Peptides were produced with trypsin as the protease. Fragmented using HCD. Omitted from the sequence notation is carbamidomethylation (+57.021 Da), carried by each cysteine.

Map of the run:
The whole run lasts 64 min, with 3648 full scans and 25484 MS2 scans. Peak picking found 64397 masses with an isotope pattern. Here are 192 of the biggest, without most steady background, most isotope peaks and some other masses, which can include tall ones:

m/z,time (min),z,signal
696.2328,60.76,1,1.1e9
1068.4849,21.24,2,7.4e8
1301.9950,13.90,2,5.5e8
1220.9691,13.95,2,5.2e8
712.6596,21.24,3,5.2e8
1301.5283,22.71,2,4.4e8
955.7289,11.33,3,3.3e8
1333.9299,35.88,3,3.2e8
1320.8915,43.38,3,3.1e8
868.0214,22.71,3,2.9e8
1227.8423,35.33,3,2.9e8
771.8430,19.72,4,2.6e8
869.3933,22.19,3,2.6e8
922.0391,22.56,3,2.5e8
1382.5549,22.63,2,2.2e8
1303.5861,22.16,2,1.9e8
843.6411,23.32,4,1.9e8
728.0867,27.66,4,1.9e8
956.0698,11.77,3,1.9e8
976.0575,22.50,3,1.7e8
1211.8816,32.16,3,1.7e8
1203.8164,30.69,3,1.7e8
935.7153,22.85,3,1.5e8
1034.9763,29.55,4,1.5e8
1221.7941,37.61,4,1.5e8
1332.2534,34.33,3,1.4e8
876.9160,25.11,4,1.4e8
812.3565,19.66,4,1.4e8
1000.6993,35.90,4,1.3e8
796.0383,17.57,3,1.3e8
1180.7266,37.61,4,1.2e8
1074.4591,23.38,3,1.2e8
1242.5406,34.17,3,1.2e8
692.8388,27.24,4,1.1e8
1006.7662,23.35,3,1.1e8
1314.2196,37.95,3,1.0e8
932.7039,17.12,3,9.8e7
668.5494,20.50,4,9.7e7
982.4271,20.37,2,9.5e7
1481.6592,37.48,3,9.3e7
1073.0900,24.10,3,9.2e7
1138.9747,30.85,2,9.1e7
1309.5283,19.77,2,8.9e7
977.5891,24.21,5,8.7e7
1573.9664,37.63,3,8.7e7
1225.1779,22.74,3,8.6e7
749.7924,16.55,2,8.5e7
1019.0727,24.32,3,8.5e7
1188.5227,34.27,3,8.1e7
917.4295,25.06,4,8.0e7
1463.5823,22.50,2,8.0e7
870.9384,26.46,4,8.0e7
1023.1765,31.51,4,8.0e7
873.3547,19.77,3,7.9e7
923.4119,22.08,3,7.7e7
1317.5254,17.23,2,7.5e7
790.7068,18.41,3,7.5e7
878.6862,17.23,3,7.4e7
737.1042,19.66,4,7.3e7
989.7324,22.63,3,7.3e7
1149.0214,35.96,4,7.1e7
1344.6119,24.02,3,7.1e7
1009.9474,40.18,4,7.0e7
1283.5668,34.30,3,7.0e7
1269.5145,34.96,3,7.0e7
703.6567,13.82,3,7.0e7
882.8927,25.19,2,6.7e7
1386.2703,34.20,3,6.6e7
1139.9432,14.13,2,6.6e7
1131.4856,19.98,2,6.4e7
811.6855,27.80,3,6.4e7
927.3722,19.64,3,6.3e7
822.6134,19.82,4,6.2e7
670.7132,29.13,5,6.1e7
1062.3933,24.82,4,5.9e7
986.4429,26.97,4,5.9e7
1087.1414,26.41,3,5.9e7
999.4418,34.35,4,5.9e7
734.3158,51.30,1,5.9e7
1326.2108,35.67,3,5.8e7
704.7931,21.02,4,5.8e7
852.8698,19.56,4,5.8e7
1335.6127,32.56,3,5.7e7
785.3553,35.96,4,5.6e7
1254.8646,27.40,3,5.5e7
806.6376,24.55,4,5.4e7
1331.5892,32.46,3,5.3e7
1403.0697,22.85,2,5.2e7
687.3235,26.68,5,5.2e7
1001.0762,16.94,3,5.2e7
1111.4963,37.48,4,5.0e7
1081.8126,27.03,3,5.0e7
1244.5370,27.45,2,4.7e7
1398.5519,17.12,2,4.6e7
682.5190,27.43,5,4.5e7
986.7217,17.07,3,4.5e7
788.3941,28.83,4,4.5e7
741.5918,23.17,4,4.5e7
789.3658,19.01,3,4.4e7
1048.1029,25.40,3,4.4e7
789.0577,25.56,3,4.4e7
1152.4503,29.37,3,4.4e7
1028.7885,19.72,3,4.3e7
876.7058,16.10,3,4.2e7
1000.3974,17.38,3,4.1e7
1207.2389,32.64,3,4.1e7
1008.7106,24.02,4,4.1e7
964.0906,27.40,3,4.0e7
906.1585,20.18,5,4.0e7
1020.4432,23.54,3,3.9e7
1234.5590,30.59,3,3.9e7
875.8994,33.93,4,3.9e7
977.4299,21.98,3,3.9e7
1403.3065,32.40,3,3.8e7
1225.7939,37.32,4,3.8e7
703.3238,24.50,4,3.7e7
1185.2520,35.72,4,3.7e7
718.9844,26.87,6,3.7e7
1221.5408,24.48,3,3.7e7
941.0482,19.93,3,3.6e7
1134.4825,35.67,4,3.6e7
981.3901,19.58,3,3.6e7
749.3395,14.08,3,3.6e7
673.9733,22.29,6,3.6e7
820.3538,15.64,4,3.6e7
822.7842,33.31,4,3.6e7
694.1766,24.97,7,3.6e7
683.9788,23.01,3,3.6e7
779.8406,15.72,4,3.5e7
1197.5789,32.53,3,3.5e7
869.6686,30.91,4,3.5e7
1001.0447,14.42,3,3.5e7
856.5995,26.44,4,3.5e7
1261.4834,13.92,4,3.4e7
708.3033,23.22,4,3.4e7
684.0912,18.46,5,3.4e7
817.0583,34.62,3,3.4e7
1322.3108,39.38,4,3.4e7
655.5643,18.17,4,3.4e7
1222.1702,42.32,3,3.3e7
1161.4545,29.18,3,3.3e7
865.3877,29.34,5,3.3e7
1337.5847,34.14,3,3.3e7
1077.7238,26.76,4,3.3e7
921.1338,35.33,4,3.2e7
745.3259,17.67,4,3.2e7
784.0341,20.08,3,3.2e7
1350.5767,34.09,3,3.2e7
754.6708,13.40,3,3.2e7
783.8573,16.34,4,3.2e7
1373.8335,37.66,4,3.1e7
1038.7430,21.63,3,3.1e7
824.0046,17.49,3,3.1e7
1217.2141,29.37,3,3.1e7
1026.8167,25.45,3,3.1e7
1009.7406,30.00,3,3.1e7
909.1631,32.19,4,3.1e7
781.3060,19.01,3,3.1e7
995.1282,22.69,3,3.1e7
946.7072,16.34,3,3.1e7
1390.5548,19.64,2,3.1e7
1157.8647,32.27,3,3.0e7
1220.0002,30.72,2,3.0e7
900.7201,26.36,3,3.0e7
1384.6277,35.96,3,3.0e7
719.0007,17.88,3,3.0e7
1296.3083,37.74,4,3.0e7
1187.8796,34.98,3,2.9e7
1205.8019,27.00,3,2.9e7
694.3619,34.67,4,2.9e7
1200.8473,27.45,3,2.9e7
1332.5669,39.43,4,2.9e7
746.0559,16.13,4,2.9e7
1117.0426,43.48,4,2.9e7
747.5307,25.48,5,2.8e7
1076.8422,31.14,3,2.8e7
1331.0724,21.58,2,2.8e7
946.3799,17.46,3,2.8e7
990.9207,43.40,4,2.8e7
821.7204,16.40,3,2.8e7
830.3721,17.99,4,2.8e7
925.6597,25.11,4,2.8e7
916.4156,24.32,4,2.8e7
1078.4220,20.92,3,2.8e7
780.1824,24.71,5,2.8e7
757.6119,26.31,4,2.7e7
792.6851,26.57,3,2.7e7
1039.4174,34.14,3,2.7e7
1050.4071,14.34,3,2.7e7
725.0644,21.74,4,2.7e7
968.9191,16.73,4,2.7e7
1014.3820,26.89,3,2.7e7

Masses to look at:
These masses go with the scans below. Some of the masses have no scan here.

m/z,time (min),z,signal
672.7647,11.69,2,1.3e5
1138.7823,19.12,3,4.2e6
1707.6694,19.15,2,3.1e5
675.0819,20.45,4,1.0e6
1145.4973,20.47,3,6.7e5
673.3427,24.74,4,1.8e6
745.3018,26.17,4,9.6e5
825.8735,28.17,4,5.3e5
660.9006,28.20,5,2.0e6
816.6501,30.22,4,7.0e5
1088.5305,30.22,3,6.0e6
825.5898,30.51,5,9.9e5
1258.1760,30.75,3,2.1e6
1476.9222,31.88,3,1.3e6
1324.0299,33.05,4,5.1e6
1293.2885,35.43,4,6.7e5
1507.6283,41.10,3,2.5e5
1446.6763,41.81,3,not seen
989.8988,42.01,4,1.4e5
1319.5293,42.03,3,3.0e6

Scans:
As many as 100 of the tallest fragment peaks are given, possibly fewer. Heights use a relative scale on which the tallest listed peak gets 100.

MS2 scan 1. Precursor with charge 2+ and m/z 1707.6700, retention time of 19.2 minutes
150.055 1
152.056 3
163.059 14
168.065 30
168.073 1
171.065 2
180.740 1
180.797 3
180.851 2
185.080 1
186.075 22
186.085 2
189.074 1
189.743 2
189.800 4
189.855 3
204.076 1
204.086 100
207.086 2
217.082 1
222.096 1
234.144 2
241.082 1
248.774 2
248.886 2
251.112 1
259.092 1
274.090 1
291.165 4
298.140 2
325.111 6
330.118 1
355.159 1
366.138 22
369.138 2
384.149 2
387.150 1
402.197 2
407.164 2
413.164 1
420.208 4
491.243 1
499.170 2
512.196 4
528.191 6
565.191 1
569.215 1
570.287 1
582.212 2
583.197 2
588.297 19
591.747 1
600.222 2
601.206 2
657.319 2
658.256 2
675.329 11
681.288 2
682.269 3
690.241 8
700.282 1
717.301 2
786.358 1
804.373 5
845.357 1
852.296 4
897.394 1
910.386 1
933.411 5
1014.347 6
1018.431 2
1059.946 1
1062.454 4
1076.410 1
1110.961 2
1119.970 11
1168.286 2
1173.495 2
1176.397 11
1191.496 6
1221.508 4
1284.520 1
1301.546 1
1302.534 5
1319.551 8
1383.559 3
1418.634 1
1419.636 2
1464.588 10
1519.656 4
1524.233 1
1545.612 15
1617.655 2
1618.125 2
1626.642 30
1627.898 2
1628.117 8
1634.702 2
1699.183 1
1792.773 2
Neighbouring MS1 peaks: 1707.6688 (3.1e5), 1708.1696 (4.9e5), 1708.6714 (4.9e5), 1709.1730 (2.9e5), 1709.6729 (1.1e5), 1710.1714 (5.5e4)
Sequence: ENGTDTVQEEEESPAEGSK, glycosylated (about 1378 Da of glycan, composition uncertain)
P(correct): 0.90
Peak annotations: {"y2": 234.144, "y3": 291.165, "y4": 420.208, "y5": 491.243, "y6": 588.297, "y7": 675.329, "y8": 804.373, "y9": 933.411, "y10": 1062.454, "y11": 1191.496, "y12": 1319.551, "y13": 1418.634, "y14": 1519.656, "y15": 1634.702, "y17": 1792.773, "b7": 717.301, "b8": 845.357, "b14": 1545.612, "y4-H2O": 402.197, "y6-H2O": 570.287, "y7-H2O": 657.319, "y8-H2O": 786.358, "y11-H2O": 1173.495, "y12-H2O": 1301.546, "y12-NH3": 1302.534, "y15-NH3": 1617.655, "b4-H2O": 384.149, "b5-H2O": 499.170, "b6-H2O": 600.222, "b6-NH3": 601.206, "b7-NH3": 700.282, "oxonium HexNAc-2H2O": 168.065, "oxonium HexNAc-H2O": 186.075, "oxonium HexNAc": 204.086, "oxonium HexHexNAc": 366.138, "oxonium Hex2HexNAc": 528.191, "Y0 2+": 1018.431, "Y1 2+": 1119.970, "Y2 2+": 1221.508, "Y4 2+": 1383.559, "Y5 2+": 1464.588, "int. TD": 217.082, "int. EE-H2O": 241.082, "int. EE": 259.092, "int. PAE": 298.140, "int. PAEG": 355.159, "int. QEE-H2O": 369.138, "int. QEE": 387.150, "y13 13C": 1419.636}

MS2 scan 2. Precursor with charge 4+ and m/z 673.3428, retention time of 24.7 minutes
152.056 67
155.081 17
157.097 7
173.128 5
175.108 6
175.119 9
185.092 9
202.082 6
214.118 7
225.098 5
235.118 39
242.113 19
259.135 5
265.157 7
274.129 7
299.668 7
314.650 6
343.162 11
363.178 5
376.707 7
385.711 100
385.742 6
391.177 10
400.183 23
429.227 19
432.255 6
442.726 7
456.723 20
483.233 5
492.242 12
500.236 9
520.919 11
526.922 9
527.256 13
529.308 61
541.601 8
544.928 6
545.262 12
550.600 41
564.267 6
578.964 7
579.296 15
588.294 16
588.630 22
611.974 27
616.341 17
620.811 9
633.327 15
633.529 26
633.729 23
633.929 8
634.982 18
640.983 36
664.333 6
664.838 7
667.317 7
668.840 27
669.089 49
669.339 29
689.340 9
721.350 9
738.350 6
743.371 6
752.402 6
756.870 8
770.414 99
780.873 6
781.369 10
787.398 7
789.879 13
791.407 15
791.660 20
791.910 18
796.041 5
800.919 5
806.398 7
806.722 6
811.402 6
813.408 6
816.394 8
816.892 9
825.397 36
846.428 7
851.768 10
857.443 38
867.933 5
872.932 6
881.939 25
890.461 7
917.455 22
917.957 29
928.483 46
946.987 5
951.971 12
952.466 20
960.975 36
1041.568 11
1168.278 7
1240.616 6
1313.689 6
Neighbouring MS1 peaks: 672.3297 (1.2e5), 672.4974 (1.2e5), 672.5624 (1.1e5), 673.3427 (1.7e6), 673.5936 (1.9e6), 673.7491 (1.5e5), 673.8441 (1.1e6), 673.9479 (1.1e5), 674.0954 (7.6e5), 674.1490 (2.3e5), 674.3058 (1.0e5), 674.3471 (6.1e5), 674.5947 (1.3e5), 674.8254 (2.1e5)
Sequence: HPGAHQGNLASGLHSNAIASPGSPSLGR
P(correct): 0.99
Peak annotations: {"y1": 175.119, "y4": 432.255, "y5": 529.308, "y5 2+": 265.157, "y6": 616.341, "y8": 770.414, "y8 2+": 385.711, "y9": 857.443, "y9 2+": 429.227, "y10": 928.483, "y11": 1041.568, "y14": 1313.689, "y27 3+": 851.768, "b2": 235.118, "b4": 363.178, "b5": 500.236, "b6 2+": 314.650, "b7 2+": 343.162, "b8 2+": 400.183, "b9 2+": 456.723, "b10 2+": 492.242, "b12 2+": 564.267, "b13": 1240.616, "b13 2+": 620.811, "b14 2+": 689.340, "b16 2+": 789.879, "b16 3+": 526.922, "b17 2+": 825.397, "b17 3+": 550.600, "b18 2+": 881.939, "b18 3+": 588.294, "b19 2+": 917.455, "b19 3+": 611.974, "b20 2+": 960.975, "b20 3+": 640.983, "b23 3+": 721.350, "y6-H2O 2+": 299.668, "y8-H2O": 752.402, "y8-H2O 2+": 376.707, "b3-H2O": 274.129, "b8-H2O 2+": 391.177, "b10-H2O 2+": 483.233, "b16-H2O 2+": 780.873, "b16-NH3 2+": 781.369, "b17-H2O 2+": 816.394, "b18-H2O 2+": 872.932, "b20-H2O 2+": 951.971, "b20-NH3 2+": 952.466, "p-H2O 4+": 668.840, "p-NH3 4+": 669.089, "int. PG": 155.081, "int. SP-CO": 157.097, "int. SP": 185.092, "int. SN": 202.082, "int. HS": 225.098, "int. SPG": 242.113, "b16 3+ 13C": 527.256, "b18 3+ 13C": 588.630, "p-NH3 4+ 13C": 669.339, "b17-H2O 2+ 13C": 816.892, "b19 2+ 13C": 917.957}

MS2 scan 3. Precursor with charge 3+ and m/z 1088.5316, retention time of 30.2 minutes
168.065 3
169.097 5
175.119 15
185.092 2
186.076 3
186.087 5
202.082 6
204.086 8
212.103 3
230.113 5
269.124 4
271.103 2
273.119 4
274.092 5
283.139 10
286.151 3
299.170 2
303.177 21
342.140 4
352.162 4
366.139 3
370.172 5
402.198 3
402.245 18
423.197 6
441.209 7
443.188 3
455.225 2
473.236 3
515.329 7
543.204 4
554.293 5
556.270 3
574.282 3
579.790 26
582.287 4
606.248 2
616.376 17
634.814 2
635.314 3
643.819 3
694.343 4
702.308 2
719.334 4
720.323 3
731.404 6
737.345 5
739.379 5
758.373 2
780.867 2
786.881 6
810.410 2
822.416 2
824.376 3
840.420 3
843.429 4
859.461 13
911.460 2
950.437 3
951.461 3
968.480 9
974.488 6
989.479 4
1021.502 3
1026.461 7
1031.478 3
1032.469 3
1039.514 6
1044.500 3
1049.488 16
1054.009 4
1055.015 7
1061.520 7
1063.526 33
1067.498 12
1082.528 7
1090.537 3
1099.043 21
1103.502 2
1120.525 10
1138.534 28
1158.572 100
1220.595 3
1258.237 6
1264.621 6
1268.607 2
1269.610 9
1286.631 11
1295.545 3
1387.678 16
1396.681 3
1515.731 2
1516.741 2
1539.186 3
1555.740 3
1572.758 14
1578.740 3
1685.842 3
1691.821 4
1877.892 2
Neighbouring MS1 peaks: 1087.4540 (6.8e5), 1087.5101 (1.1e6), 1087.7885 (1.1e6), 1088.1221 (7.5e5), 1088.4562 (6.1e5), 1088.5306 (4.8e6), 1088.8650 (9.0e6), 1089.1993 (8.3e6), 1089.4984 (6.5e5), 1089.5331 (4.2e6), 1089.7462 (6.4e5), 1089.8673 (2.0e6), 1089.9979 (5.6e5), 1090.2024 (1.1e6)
Sequence: ISNSATYSGSVAPANSALGQTQPSDQDTLVQR
P(correct): 0.99
Peak annotations: {"y1": 175.119, "y2": 303.177, "y3": 402.245, "y4": 515.329, "y5": 616.376, "y6": 731.404, "y7": 859.461, "y8": 974.488, "y9": 1061.520, "y10": 1158.572, "y10 2+": 579.790, "y11": 1286.631, "y11 2+": 643.819, "y12": 1387.678, "y12 2+": 694.343, "y13": 1515.731, "y13 2+": 758.373, "y14": 1572.758, "y14 2+": 786.881, "y15": 1685.842, "y15 2+": 843.429, "y20 2+": 1063.526, "y21 2+": 1099.043, "y24 2+": 1220.595, "b4": 402.198, "b5": 473.236, "b6": 574.282, "b7": 737.345, "b8": 824.376, "b11": 1067.498, "b12": 1138.534, "b17": 1578.740, "b18": 1691.821, "y2-NH3": 286.151, "y9-NH3": 1044.500, "y11-NH3": 1269.610, "y11-H2O 2+": 634.814, "y14-NH3": 1555.740, "y20-NH3 2+": 1055.015, "y21-NH3 2+": 1090.537, "b5-H2O": 455.225, "b6-H2O": 556.270, "b7-H2O": 719.334, "b7-NH3": 720.323, "b11-H2O": 1049.488, "b12-H2O": 1120.525, "p-H2O 3+": 1082.528, "int. AP": 169.097, "int. PS": 185.092, "int. AN": 186.087, "int. SN": 202.082, "int. QT-H2O": 212.103, "int. QT": 230.113, "int. NSA": 273.119, "int. PAN": 283.139, "int. LGQ": 299.170, "int. PANS": 370.172, "int. PANSA": 441.209, "int. PSDQD": 543.204, "int. PANSAL": 554.293, "y11-H2O 2+ 13C": 635.314, "y13 13C": 1516.741}

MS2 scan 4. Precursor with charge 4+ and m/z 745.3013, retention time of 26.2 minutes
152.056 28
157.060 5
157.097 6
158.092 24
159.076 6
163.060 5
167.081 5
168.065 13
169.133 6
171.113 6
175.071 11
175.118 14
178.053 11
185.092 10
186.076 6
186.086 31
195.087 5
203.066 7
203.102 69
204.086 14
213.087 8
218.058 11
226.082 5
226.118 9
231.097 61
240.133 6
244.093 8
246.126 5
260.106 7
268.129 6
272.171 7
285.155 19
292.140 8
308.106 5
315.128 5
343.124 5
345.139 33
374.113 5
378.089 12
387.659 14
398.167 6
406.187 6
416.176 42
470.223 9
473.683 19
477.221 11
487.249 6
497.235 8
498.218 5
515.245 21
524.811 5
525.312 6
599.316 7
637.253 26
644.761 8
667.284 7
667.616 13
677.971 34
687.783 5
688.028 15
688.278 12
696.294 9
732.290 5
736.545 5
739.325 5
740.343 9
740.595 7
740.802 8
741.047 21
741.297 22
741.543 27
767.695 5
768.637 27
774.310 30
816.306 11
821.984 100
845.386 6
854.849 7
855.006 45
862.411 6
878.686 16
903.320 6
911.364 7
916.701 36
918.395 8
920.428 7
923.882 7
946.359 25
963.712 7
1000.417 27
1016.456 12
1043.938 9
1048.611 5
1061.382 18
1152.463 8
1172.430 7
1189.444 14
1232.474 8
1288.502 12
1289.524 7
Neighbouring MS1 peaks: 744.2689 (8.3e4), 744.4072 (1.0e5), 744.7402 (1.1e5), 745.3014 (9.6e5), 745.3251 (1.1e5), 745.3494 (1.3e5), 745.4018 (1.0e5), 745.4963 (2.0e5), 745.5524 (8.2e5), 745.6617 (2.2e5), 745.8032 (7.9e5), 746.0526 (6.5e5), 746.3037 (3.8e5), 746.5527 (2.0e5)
Sequence: TENAVCGCSPGHFCIVQDGDHCAACR
P(correct): 0.99
Peak annotations: {"y1": 175.118, "y3": 406.187, "y4": 477.221, "y5": 637.253, "y6": 774.310, "y6 2+": 387.659, "y8": 946.359, "y8 2+": 473.683, "y9": 1061.382, "y10": 1189.444, "y11": 1288.502, "y11 2+": 644.761, "y14 2+": 854.849, "y17 2+": 1000.417, "y17 3+": 667.284, "y18 2+": 1043.938, "y18 3+": 696.294, "y20 2+": 1152.463, "y20 3+": 768.637, "y21 2+": 1232.474, "y21 3+": 821.984, "y22 3+": 855.006, "y23 3+": 878.686, "y24 3+": 916.701, "b2": 231.097, "b3": 345.139, "b4": 416.176, "b5": 515.245, "b7": 732.290, "y1-NH3": 158.092, "b2-H2O": 213.087, "b4-H2O": 398.167, "b5-H2O": 497.235, "b5-NH3": 498.218, "a2": 203.102, "a5": 487.249, "p-H2O 4+": 740.802, "p-NH3 4+": 741.047, "int. SP-CO": 157.097, "int. SP-H2O": 167.081, "int. AV": 171.113, "int. SP": 185.092, "int. NA": 186.086, "int. GH": 195.087, "int. CG": 218.058, "int. EN-H2O": 226.082, "int. EN": 244.093, "int. VC": 260.106, "int. NAV": 285.155, "int. PGH": 292.140, "int. FC": 308.106, "int. ENA": 315.128, "int. CGC": 378.089, "y17 3+ 13C": 667.616, "p-NH3 4+ 13C": 741.297, "p-NH3 4+ 13C2": 741.543}

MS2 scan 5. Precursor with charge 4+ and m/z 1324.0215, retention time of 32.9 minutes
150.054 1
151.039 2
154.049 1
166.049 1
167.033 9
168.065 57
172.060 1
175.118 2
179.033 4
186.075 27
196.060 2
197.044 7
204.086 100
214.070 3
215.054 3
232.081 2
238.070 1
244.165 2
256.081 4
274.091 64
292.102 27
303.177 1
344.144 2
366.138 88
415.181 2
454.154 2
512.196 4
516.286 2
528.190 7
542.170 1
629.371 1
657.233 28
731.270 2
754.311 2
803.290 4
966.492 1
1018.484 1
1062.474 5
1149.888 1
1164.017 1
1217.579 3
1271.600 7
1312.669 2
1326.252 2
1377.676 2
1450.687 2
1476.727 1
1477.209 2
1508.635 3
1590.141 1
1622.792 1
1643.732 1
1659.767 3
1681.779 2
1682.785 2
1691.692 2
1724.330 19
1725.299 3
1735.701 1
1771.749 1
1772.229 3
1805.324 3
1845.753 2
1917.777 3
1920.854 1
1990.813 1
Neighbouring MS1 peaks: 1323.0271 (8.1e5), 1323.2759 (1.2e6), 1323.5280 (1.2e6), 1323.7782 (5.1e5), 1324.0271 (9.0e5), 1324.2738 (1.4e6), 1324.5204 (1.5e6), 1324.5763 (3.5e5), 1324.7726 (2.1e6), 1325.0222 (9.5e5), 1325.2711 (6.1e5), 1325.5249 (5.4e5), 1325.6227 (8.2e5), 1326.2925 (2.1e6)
Sequence: QNQCFYNSSYLNVQR with an N-glycan of composition HexNAc6Hex7Fuc1NeuAc3 (+3372.190 Da) (unlocalised)
P(correct): 0.90
Peak annotations: {"y1": 175.118, "y2": 303.177, "y4": 516.286, "y5": 629.371, "y8": 966.492, "oxonium HexNAc-2H2O": 168.065, "oxonium HexNAc-H2O": 186.075, "oxonium HexNAc": 204.086, "oxonium NeuAc-H2O": 274.091, "oxonium NeuAc": 292.102, "oxonium HexHexNAc": 366.138, "oxonium HexHexNAcFuc": 512.196, "oxonium Hex2HexNAc": 528.190, "oxonium HexHexNAcNeuAc": 657.233, "Y1 2+": 1062.474, "Y2 2+": 1164.017, "Y0": 1920.854}

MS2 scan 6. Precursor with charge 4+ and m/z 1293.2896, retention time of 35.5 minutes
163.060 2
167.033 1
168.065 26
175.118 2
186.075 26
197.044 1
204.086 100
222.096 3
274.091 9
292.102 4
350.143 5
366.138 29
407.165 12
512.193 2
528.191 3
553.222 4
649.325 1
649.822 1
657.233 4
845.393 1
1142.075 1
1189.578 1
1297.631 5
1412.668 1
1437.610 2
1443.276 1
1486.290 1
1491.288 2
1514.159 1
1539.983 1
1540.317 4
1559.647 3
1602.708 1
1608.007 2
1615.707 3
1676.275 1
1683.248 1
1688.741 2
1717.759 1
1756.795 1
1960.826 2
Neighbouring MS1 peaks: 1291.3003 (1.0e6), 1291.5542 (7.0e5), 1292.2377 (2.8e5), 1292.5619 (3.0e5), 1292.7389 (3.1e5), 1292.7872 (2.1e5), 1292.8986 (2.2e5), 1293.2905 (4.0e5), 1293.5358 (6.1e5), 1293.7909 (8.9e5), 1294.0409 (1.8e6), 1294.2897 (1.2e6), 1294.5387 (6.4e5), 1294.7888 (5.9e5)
Sequence: no confident match

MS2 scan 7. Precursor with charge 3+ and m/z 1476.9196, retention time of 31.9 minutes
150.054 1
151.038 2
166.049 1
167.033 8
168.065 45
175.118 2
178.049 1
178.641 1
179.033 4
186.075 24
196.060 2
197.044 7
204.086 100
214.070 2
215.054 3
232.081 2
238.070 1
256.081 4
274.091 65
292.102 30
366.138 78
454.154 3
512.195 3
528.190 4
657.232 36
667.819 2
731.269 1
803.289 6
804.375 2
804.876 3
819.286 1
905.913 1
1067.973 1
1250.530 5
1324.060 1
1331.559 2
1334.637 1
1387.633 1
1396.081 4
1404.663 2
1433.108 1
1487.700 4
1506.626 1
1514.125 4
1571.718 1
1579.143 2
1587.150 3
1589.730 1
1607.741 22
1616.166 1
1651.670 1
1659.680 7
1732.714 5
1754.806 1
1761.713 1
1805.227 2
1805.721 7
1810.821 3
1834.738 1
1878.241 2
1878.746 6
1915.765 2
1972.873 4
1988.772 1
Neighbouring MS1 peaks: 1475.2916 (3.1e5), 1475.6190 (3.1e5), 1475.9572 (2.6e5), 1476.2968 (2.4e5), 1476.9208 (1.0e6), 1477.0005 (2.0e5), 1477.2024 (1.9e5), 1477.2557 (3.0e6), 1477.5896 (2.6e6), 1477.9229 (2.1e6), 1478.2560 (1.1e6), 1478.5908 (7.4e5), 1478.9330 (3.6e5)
Sequence: unidentified

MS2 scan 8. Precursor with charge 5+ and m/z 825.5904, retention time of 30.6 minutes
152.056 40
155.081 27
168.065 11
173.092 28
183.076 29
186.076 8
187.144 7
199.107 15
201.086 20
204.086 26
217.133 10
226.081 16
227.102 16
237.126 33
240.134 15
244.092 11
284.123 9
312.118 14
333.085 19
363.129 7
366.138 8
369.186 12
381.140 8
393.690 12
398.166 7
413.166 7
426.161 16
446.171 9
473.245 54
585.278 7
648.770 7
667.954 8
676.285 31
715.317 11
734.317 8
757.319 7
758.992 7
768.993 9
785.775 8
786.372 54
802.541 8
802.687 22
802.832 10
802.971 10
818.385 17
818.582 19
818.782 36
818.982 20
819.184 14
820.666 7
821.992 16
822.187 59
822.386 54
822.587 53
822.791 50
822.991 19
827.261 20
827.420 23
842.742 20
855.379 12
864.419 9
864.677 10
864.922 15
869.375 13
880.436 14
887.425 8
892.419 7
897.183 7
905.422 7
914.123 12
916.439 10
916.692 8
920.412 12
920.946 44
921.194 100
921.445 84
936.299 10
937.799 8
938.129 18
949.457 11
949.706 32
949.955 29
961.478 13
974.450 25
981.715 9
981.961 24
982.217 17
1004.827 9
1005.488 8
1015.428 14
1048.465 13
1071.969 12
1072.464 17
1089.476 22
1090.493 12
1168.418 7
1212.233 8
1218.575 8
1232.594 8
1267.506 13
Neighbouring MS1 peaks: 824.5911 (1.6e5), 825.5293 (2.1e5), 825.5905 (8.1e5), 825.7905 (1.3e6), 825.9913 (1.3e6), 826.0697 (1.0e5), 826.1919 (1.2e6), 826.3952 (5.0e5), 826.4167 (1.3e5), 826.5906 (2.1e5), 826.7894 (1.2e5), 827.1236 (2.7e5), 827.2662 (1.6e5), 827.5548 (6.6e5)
Sequence: EAENPEGEEKEAATLEVERPLPMEVEKN(+0.98)STPSEPGSGR
P(correct): 0.85
Not ruled out: another sequence or form (0.15)
Peak annotations: {"y5": 473.245, "y5 2+": 237.126, "y8": 786.372, "y8 2+": 393.690, "y9": 887.425, "y10": 974.450, "y11": 1089.476, "y23 3+": 842.742, "y24 3+": 880.436, "y25 3+": 914.123, "y26 3+": 937.799, "y27 3+": 961.478, "b2": 201.086, "y18-H2O 2+": 949.457, "b2-H2O": 183.076, "b3-H2O": 312.118, "b4-H2O": 426.161, "b12-NH3 2+": 648.770, "b14-H2O 2+": 734.317, "b16-H2O 2+": 855.379, "a2": 173.092, "p-H2O 5+": 821.992, "p-NH3 5+": 822.187, "int. PEG": 284.123, "int. NPEG": 398.166, "int. PEGE": 413.166, "p-NH3 5+ 13C": 822.386, "p-NH3 5+ 13C2": 822.587, "p-NH3 5+ 13C3": 822.791, "y26 3+ 13C": 938.129}

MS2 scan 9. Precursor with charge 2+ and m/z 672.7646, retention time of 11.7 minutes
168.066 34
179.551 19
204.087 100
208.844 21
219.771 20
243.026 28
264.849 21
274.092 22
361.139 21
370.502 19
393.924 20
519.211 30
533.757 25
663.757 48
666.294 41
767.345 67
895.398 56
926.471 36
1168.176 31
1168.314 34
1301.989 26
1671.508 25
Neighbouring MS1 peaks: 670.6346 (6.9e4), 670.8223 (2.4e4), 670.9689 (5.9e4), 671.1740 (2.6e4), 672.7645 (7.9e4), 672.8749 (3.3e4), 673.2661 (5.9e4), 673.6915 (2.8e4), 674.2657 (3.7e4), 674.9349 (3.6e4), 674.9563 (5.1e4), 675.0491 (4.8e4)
Sequence: DSSCQTSDSTEK
P(correct): 0.90
Peak annotations: {"y6": 666.294, "y7": 767.345, "y8": 895.398, "y9-H2O 2+": 519.211, "p-H2O 2+": 663.757}

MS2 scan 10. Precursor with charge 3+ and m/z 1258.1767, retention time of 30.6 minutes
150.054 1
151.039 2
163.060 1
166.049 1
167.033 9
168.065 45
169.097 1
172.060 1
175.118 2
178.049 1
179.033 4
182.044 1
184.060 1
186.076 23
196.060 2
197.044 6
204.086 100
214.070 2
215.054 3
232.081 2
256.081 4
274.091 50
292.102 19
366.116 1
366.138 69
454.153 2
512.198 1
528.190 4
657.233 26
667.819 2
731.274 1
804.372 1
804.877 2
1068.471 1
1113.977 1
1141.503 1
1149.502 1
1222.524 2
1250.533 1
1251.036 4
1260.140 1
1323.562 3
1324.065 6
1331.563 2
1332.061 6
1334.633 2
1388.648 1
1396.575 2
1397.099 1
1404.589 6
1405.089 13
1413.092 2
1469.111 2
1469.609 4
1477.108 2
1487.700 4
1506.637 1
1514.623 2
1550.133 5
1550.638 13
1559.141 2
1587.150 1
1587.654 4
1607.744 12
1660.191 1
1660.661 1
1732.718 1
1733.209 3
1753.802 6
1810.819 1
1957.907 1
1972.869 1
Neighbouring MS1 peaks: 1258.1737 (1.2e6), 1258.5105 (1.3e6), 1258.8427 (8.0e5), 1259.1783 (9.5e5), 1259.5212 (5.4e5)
Sequence: unknown

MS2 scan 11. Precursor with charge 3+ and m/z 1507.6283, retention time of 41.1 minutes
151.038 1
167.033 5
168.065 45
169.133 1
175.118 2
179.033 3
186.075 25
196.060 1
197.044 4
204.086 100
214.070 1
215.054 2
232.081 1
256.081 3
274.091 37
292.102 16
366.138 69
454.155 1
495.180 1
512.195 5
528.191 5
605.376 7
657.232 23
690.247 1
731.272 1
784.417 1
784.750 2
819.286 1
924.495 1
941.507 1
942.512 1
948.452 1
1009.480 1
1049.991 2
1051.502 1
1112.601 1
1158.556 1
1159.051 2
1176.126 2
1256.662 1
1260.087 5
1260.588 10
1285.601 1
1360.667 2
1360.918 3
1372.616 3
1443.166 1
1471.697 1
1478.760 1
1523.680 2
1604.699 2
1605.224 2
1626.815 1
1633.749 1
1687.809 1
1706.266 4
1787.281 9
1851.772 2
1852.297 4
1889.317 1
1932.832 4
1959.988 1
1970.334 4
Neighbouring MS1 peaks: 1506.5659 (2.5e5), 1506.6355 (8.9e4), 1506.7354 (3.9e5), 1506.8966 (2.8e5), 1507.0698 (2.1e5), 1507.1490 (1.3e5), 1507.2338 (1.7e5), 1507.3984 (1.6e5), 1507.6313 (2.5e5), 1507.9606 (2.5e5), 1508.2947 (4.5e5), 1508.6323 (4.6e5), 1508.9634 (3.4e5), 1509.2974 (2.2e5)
Sequence: LGSYPVGGNVSFECEDGFILR, glycosylated (about 2205 Da of glycan, composition uncertain)
P(correct): 0.90
Peak annotations: {"y1": 175.118, "y5": 605.376, "y8": 1009.480, "y10": 1285.601, "y11": 1372.616, "y12": 1471.697, "y17 2+": 948.452, "oxonium HexNAc-2H2O": 168.065, "oxonium HexNAc-H2O": 186.075, "oxonium HexNAc": 204.086, "oxonium NeuAc-H2O": 274.091, "oxonium NeuAc": 292.102, "oxonium HexHexNAc": 366.138, "oxonium Hex2HexNAc": 528.191, "oxonium HexHexNAcNeuAc": 657.232, "Y0 2+": 1158.556, "Y1 2+": 1260.087, "Y4 2+": 1523.680, "Y5 2+": 1604.699, "Y0 2+ 13C": 1159.051, "Y1 2+ 13C": 1260.588}

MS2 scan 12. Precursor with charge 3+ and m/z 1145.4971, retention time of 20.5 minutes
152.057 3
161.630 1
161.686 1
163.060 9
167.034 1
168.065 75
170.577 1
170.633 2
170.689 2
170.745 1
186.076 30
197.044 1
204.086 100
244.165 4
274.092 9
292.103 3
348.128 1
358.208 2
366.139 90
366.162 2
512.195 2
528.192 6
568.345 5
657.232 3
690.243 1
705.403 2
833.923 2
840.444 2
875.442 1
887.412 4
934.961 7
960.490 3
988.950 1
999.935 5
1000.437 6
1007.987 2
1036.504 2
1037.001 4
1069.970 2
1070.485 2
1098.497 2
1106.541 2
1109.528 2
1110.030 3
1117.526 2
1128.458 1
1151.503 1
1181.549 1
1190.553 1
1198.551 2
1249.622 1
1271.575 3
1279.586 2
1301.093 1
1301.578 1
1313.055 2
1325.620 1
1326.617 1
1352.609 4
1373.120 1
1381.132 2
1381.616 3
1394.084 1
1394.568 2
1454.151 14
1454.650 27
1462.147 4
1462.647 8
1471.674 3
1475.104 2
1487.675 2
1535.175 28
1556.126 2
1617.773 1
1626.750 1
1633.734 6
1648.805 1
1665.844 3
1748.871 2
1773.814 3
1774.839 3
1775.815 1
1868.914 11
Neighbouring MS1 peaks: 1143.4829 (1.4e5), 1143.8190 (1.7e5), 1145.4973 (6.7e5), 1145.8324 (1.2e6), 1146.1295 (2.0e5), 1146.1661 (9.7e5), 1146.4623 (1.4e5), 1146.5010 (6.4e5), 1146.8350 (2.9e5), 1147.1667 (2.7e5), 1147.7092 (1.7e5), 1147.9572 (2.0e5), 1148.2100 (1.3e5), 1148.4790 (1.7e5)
Sequence: VTGLNCTTNHPINPK carrying about 1769 Da of N-glycan of unsettled composition
P(correct): 0.90
Peak annotations: {"y2": 244.165, "y3": 358.208, "y5": 568.345, "y6": 705.403, "b10": 1098.497, "oxonium HexNAc-2H2O": 168.065, "oxonium HexNAc-H2O": 186.076, "oxonium HexNAc": 204.086, "oxonium HexHexNAc": 366.139, "oxonium HexHexNAcFuc": 512.195, "oxonium Hex2HexNAc": 528.192, "Y1 2+": 934.961, "Y1+Fuc 2+": 1007.987, "Y2 2+": 1036.504, "Y2+Fuc 2+": 1109.528, "Y3 2+": 1117.526, "Y4 2+": 1198.551, "Y5 2+": 1279.586, "Y0": 1665.844, "Y1": 1868.914, "Y2 2+ 13C": 1037.001, "Y2+Fuc 2+ 13C": 1110.030}

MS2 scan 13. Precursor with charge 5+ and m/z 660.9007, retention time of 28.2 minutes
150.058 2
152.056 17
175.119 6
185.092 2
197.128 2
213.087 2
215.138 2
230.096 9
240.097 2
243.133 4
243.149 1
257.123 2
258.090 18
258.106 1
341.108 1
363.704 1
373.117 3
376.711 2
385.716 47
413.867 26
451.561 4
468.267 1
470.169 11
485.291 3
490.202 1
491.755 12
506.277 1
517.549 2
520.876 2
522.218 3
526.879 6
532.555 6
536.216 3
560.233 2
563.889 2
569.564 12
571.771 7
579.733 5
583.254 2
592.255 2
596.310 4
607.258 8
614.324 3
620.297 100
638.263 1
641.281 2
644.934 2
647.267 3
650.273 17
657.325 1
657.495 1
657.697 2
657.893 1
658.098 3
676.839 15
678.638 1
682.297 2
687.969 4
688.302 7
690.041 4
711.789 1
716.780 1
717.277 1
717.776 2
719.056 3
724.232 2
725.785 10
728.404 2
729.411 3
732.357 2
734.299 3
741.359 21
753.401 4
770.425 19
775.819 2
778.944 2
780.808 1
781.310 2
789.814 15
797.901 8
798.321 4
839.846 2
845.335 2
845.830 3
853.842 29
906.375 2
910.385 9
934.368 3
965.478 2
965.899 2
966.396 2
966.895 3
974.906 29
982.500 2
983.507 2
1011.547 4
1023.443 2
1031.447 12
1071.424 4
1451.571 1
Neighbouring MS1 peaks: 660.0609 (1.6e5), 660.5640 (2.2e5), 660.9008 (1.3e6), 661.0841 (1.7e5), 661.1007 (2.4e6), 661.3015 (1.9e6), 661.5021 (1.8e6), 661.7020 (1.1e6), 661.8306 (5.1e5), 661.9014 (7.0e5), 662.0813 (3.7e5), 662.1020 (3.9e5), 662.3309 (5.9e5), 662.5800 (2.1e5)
Sequence: CSCCRPLHSYEQQLELPCPDPSTPGRR
P(correct): 0.99
Peak annotations: {"y1": 175.119, "y4": 485.291, "y4 2+": 243.149, "y7": 770.425, "y7 2+": 385.716, "y9": 982.500, "y9 2+": 491.755, "y10 2+": 571.771, "y11 2+": 620.297, "y11 3+": 413.867, "y12 2+": 676.839, "y12 3+": 451.561, "y13 2+": 741.359, "y14 2+": 797.901, "b5": 724.232, "b7": 934.368, "b8": 1071.424, "b8 2+": 536.216, "b9 2+": 579.733, "b11 2+": 725.785, "b12 2+": 789.814, "b12 3+": 526.879, "b13 2+": 853.842, "b13 3+": 569.564, "b14 2+": 910.385, "b14 3+": 607.258, "b15 2+": 974.906, "b15 3+": 650.273, "b16 2+": 1031.447, "b16 3+": 687.969, "y4-NH3": 468.267, "y7-NH3": 753.401, "y7-H2O 2+": 376.711, "y9-NH3": 965.478, "y13-H2O 2+": 732.357, "b11-H2O 2+": 716.780, "b11-NH3 2+": 717.277, "b12-H2O 2+": 780.808, "b13-NH3 2+": 845.335, "b15-H2O 2+": 965.899, "b15-NH3 2+": 966.396, "a7": 906.375, "p-NH3 5+": 657.495, "int. PS": 185.092, "int. PD": 213.087, "int. LE-CO": 215.138, "int. PC-CO": 230.096, "int. EQ-H2O": 240.097, "int. LE": 243.133, "int. QQ": 257.123, "int. PC": 258.090, "int. EQ": 258.106, "int. CPD": 373.117, "int. PCPD": 470.169, "int. PSTPGR": 596.310, "p-NH3 5+ 13C": 657.697, "p-NH3 5+ 13C2": 657.893, "p-NH3 5+ 13C3": 658.098, "b16 3+ 13C": 688.302, "b11-NH3 2+ 13C": 717.776, "b12-H2O 2+ 13C": 781.310, "b13-NH3 2+ 13C": 845.830, "b15-NH3 2+ 13C": 966.895, "y9 13C": 983.507}

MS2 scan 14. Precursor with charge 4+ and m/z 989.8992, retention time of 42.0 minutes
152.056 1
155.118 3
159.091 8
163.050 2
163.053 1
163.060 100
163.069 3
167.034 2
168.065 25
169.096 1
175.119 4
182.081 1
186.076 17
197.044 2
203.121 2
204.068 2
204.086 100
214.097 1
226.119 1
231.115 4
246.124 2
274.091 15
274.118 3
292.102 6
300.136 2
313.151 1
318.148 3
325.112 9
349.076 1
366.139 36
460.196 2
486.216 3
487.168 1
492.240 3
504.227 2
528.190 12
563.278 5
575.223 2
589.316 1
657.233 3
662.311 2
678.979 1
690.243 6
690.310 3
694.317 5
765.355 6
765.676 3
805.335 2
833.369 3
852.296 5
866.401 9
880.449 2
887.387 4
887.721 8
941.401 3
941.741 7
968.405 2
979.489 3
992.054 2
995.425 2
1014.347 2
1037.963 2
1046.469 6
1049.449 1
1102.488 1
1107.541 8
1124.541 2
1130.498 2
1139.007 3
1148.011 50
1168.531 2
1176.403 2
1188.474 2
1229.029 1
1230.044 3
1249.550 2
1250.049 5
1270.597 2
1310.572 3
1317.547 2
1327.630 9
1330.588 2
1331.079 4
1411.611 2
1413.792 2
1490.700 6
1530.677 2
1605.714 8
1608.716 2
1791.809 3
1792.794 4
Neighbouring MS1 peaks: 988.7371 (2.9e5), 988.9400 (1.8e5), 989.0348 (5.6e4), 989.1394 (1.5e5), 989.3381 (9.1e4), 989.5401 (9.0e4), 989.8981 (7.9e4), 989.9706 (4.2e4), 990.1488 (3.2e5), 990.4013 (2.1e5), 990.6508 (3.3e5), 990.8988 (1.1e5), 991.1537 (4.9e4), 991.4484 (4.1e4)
Sequence: VMSWWDYGYQITAMANR with an N-glycan of about 1865 Da, composition not settled
P(correct): 0.90
Peak annotations: {"y1": 175.119, "y4 2+": 246.124, "y10": 1124.541, "b2": 231.115, "b3": 318.148, "b4": 504.227, "b5": 690.310, "b6": 805.335, "b7": 968.405, "b9": 1188.474, "b12": 1530.677, "y10-NH3": 1107.541, "y11-NH3": 1270.597, "b3-H2O": 300.136, "b4-H2O": 486.216, "b11-H2O": 1411.611, "a2": 203.121, "a5": 662.311, "oxonium HexNAc-2H2O": 168.065, "oxonium HexNAc-H2O": 186.076, "oxonium HexNAc": 204.086, "oxonium HexHexNAc": 366.139, "oxonium Hex2HexNAc": 528.190, "Y1 3+": 765.676, "Y2 3+": 833.369, "Y3 3+": 887.387, "Y4 3+": 941.401, "Y5 3+": 995.425, "Y0 2+": 1046.469, "Y1 2+": 1148.011, "Y2 2+": 1249.550, "Y3 2+": 1330.588, "int. SW": 274.118, "int. SWW": 460.196, "int. SWWD": 575.223, "imm. W": 159.091, "Y3 3+ 13C": 887.721, "Y4 3+ 13C": 941.741, "Y2 2+ 13C": 1250.049, "Y3 2+ 13C": 1331.079}

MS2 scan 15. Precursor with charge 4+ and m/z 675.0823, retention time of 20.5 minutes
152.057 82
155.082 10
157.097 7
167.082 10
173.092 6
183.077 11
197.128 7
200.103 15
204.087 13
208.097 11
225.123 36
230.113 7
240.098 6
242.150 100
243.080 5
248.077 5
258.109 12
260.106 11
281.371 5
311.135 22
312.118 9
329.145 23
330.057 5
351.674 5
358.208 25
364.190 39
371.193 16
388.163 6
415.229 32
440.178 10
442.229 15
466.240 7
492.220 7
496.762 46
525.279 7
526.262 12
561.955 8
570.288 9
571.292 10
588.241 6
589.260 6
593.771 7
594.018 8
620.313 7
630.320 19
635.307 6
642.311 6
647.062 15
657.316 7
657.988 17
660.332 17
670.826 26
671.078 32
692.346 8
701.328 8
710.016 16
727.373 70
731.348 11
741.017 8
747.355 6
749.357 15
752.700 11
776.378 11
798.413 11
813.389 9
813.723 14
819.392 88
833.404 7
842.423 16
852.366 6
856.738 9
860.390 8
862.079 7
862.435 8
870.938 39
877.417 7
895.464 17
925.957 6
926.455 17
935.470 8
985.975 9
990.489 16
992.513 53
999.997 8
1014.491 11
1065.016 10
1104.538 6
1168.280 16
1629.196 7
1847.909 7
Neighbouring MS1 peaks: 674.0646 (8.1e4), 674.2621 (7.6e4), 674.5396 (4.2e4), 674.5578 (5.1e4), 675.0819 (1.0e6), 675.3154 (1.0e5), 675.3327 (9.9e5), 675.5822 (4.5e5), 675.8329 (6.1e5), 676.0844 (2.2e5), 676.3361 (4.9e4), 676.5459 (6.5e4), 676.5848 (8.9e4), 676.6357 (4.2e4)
Sequence: LQEAQMQQGPEAHKEPPAPSQGPGGK
P(correct): 0.99
Peak annotations: {"y4": 358.208, "y5": 415.229, "y7": 630.320, "y8": 727.373, "y8 2+": 364.190, "y9": 798.413, "y10": 895.464, "y11": 992.513, "y11 2+": 496.762, "y17 2+": 842.423, "y17 3+": 561.955, "y18 2+": 870.938, "y21 3+": 710.016, "y22 3+": 752.700, "y23 3+": 776.378, "y24 3+": 819.392, "y25 3+": 862.079, "b2": 242.150, "b3": 371.193, "b4": 442.229, "b5": 570.288, "b6": 701.328, "b18 2+": 985.975, "y12-NH3": 1104.538, "y19-H2O 2+": 925.957, "y19-NH3 2+": 926.455, "y20-NH3 2+": 990.489, "b2-NH3": 225.123, "p-NH3 4+": 670.826, "int. GP": 155.082, "int. AQ": 200.103, "int. QE-CO": 230.113, "int. QE-H2O": 240.098, "int. QE": 258.109, "int. QM": 260.106, "int. QEA-H2O": 311.135, "int. QEA": 329.145, "int. QMQ": 388.163, "int. EAHK": 466.240, "p-NH3 4+ 13C": 671.078}

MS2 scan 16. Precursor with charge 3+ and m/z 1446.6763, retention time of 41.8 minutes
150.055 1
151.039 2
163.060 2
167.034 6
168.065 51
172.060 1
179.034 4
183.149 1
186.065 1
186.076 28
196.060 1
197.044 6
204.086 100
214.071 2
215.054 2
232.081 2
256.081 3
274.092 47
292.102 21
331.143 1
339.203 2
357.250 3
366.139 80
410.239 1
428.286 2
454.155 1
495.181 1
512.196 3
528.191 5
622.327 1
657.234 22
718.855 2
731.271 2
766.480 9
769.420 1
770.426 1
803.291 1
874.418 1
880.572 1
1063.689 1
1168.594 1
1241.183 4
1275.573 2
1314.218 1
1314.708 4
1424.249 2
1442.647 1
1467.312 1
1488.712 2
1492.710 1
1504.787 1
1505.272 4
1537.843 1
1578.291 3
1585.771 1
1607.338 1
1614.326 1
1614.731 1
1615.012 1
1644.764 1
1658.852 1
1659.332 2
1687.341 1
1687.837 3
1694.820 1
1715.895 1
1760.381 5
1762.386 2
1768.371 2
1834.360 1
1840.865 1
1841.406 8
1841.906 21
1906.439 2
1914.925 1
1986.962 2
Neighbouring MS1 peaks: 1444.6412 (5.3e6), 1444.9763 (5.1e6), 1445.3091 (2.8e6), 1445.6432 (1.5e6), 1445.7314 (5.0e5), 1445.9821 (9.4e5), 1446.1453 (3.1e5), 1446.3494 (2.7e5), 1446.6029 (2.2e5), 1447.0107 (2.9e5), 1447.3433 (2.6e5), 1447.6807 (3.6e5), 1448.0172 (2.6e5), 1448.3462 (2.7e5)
Sequence: IYSN(+2059.73)HSALESLALIPLQAPLK
P(correct): 0.90
Peak annotations: {"y3": 357.250, "y4": 428.286, "y7": 766.480, "y10": 1063.689, "oxonium HexNAc-2H2O": 168.065, "oxonium HexNAc-H2O": 186.076, "oxonium HexNAc": 204.086, "oxonium NeuAc-H2O": 274.092, "oxonium NeuAc": 292.102, "oxonium HexHexNAc": 366.139, "oxonium HexHexNAcFuc": 512.196, "oxonium Hex2HexNAc": 528.191, "oxonium HexHexNAcNeuAc": 657.234, "Y1 2+": 1241.183, "Y1+Fuc 2+": 1314.218, "Y4 2+": 1504.787, "int. PLQ": 339.203, "int. PLQA": 410.239, "Y1+Fuc 2+ 13C": 1314.708}

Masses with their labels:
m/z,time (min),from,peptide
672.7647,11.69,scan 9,DSSCQTSDSTEK
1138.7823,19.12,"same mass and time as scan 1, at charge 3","ENGTDTVQEEEESPAEGSK, glycosylated (about 1378 Da of glycan, composition uncertain)"
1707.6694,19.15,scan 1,"ENGTDTVQEEEESPAEGSK with an N-glycan of about 1378 Da, composition not settled"
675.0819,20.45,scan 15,LQEAQMQQGPEAHKEPPAPSQGPGGK
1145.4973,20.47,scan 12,VTGLNCTTNHPINPK plus an N-glycan near 1769 Da; its composition is open
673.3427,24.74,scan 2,HPGAHQGNLASGLHSNAIASPGSPSLGR
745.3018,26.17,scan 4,TENAVCGCSPGHFCIVQDGDHCAACR
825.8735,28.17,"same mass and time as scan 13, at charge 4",CSCCRPLHSYEQQLELPCPDPSTPGRR
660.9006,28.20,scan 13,CSCCRPLHSYEQQLELPCPDPSTPGRR
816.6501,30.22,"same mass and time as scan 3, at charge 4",ISNSATYSGSVAPANSALGQTQPSDQDTLVQR
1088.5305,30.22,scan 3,ISNSATYSGSVAPANSALGQTQPSDQDTLVQR
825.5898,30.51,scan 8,EAENPEGEEKEAATLEVERPLPMEVEKN(+0.98)STPSEPGSGR
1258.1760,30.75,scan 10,unknown
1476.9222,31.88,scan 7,unknown
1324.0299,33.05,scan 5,QNQCFYNSSYLNVQR + an N-glycan of composition HexNAc6Hex7Fuc1NeuAc3 (+3372.190 Da) (site open)
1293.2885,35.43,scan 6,unknown
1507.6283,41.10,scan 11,LGSYPVGGNVSFECEDGFILR plus an N-glycan near 2205 Da; its composition is open
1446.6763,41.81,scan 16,IYSN(+2059.73)HSALESLALIPLQAPLK
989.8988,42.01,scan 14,VMSWWDYGYQITAMANR plus an N-glycan near 1865 Da; its composition is open
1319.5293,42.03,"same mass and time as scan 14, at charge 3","VMSWWDYGYQITAMANR with an N-glycan of about 1865 Da, composition not settled"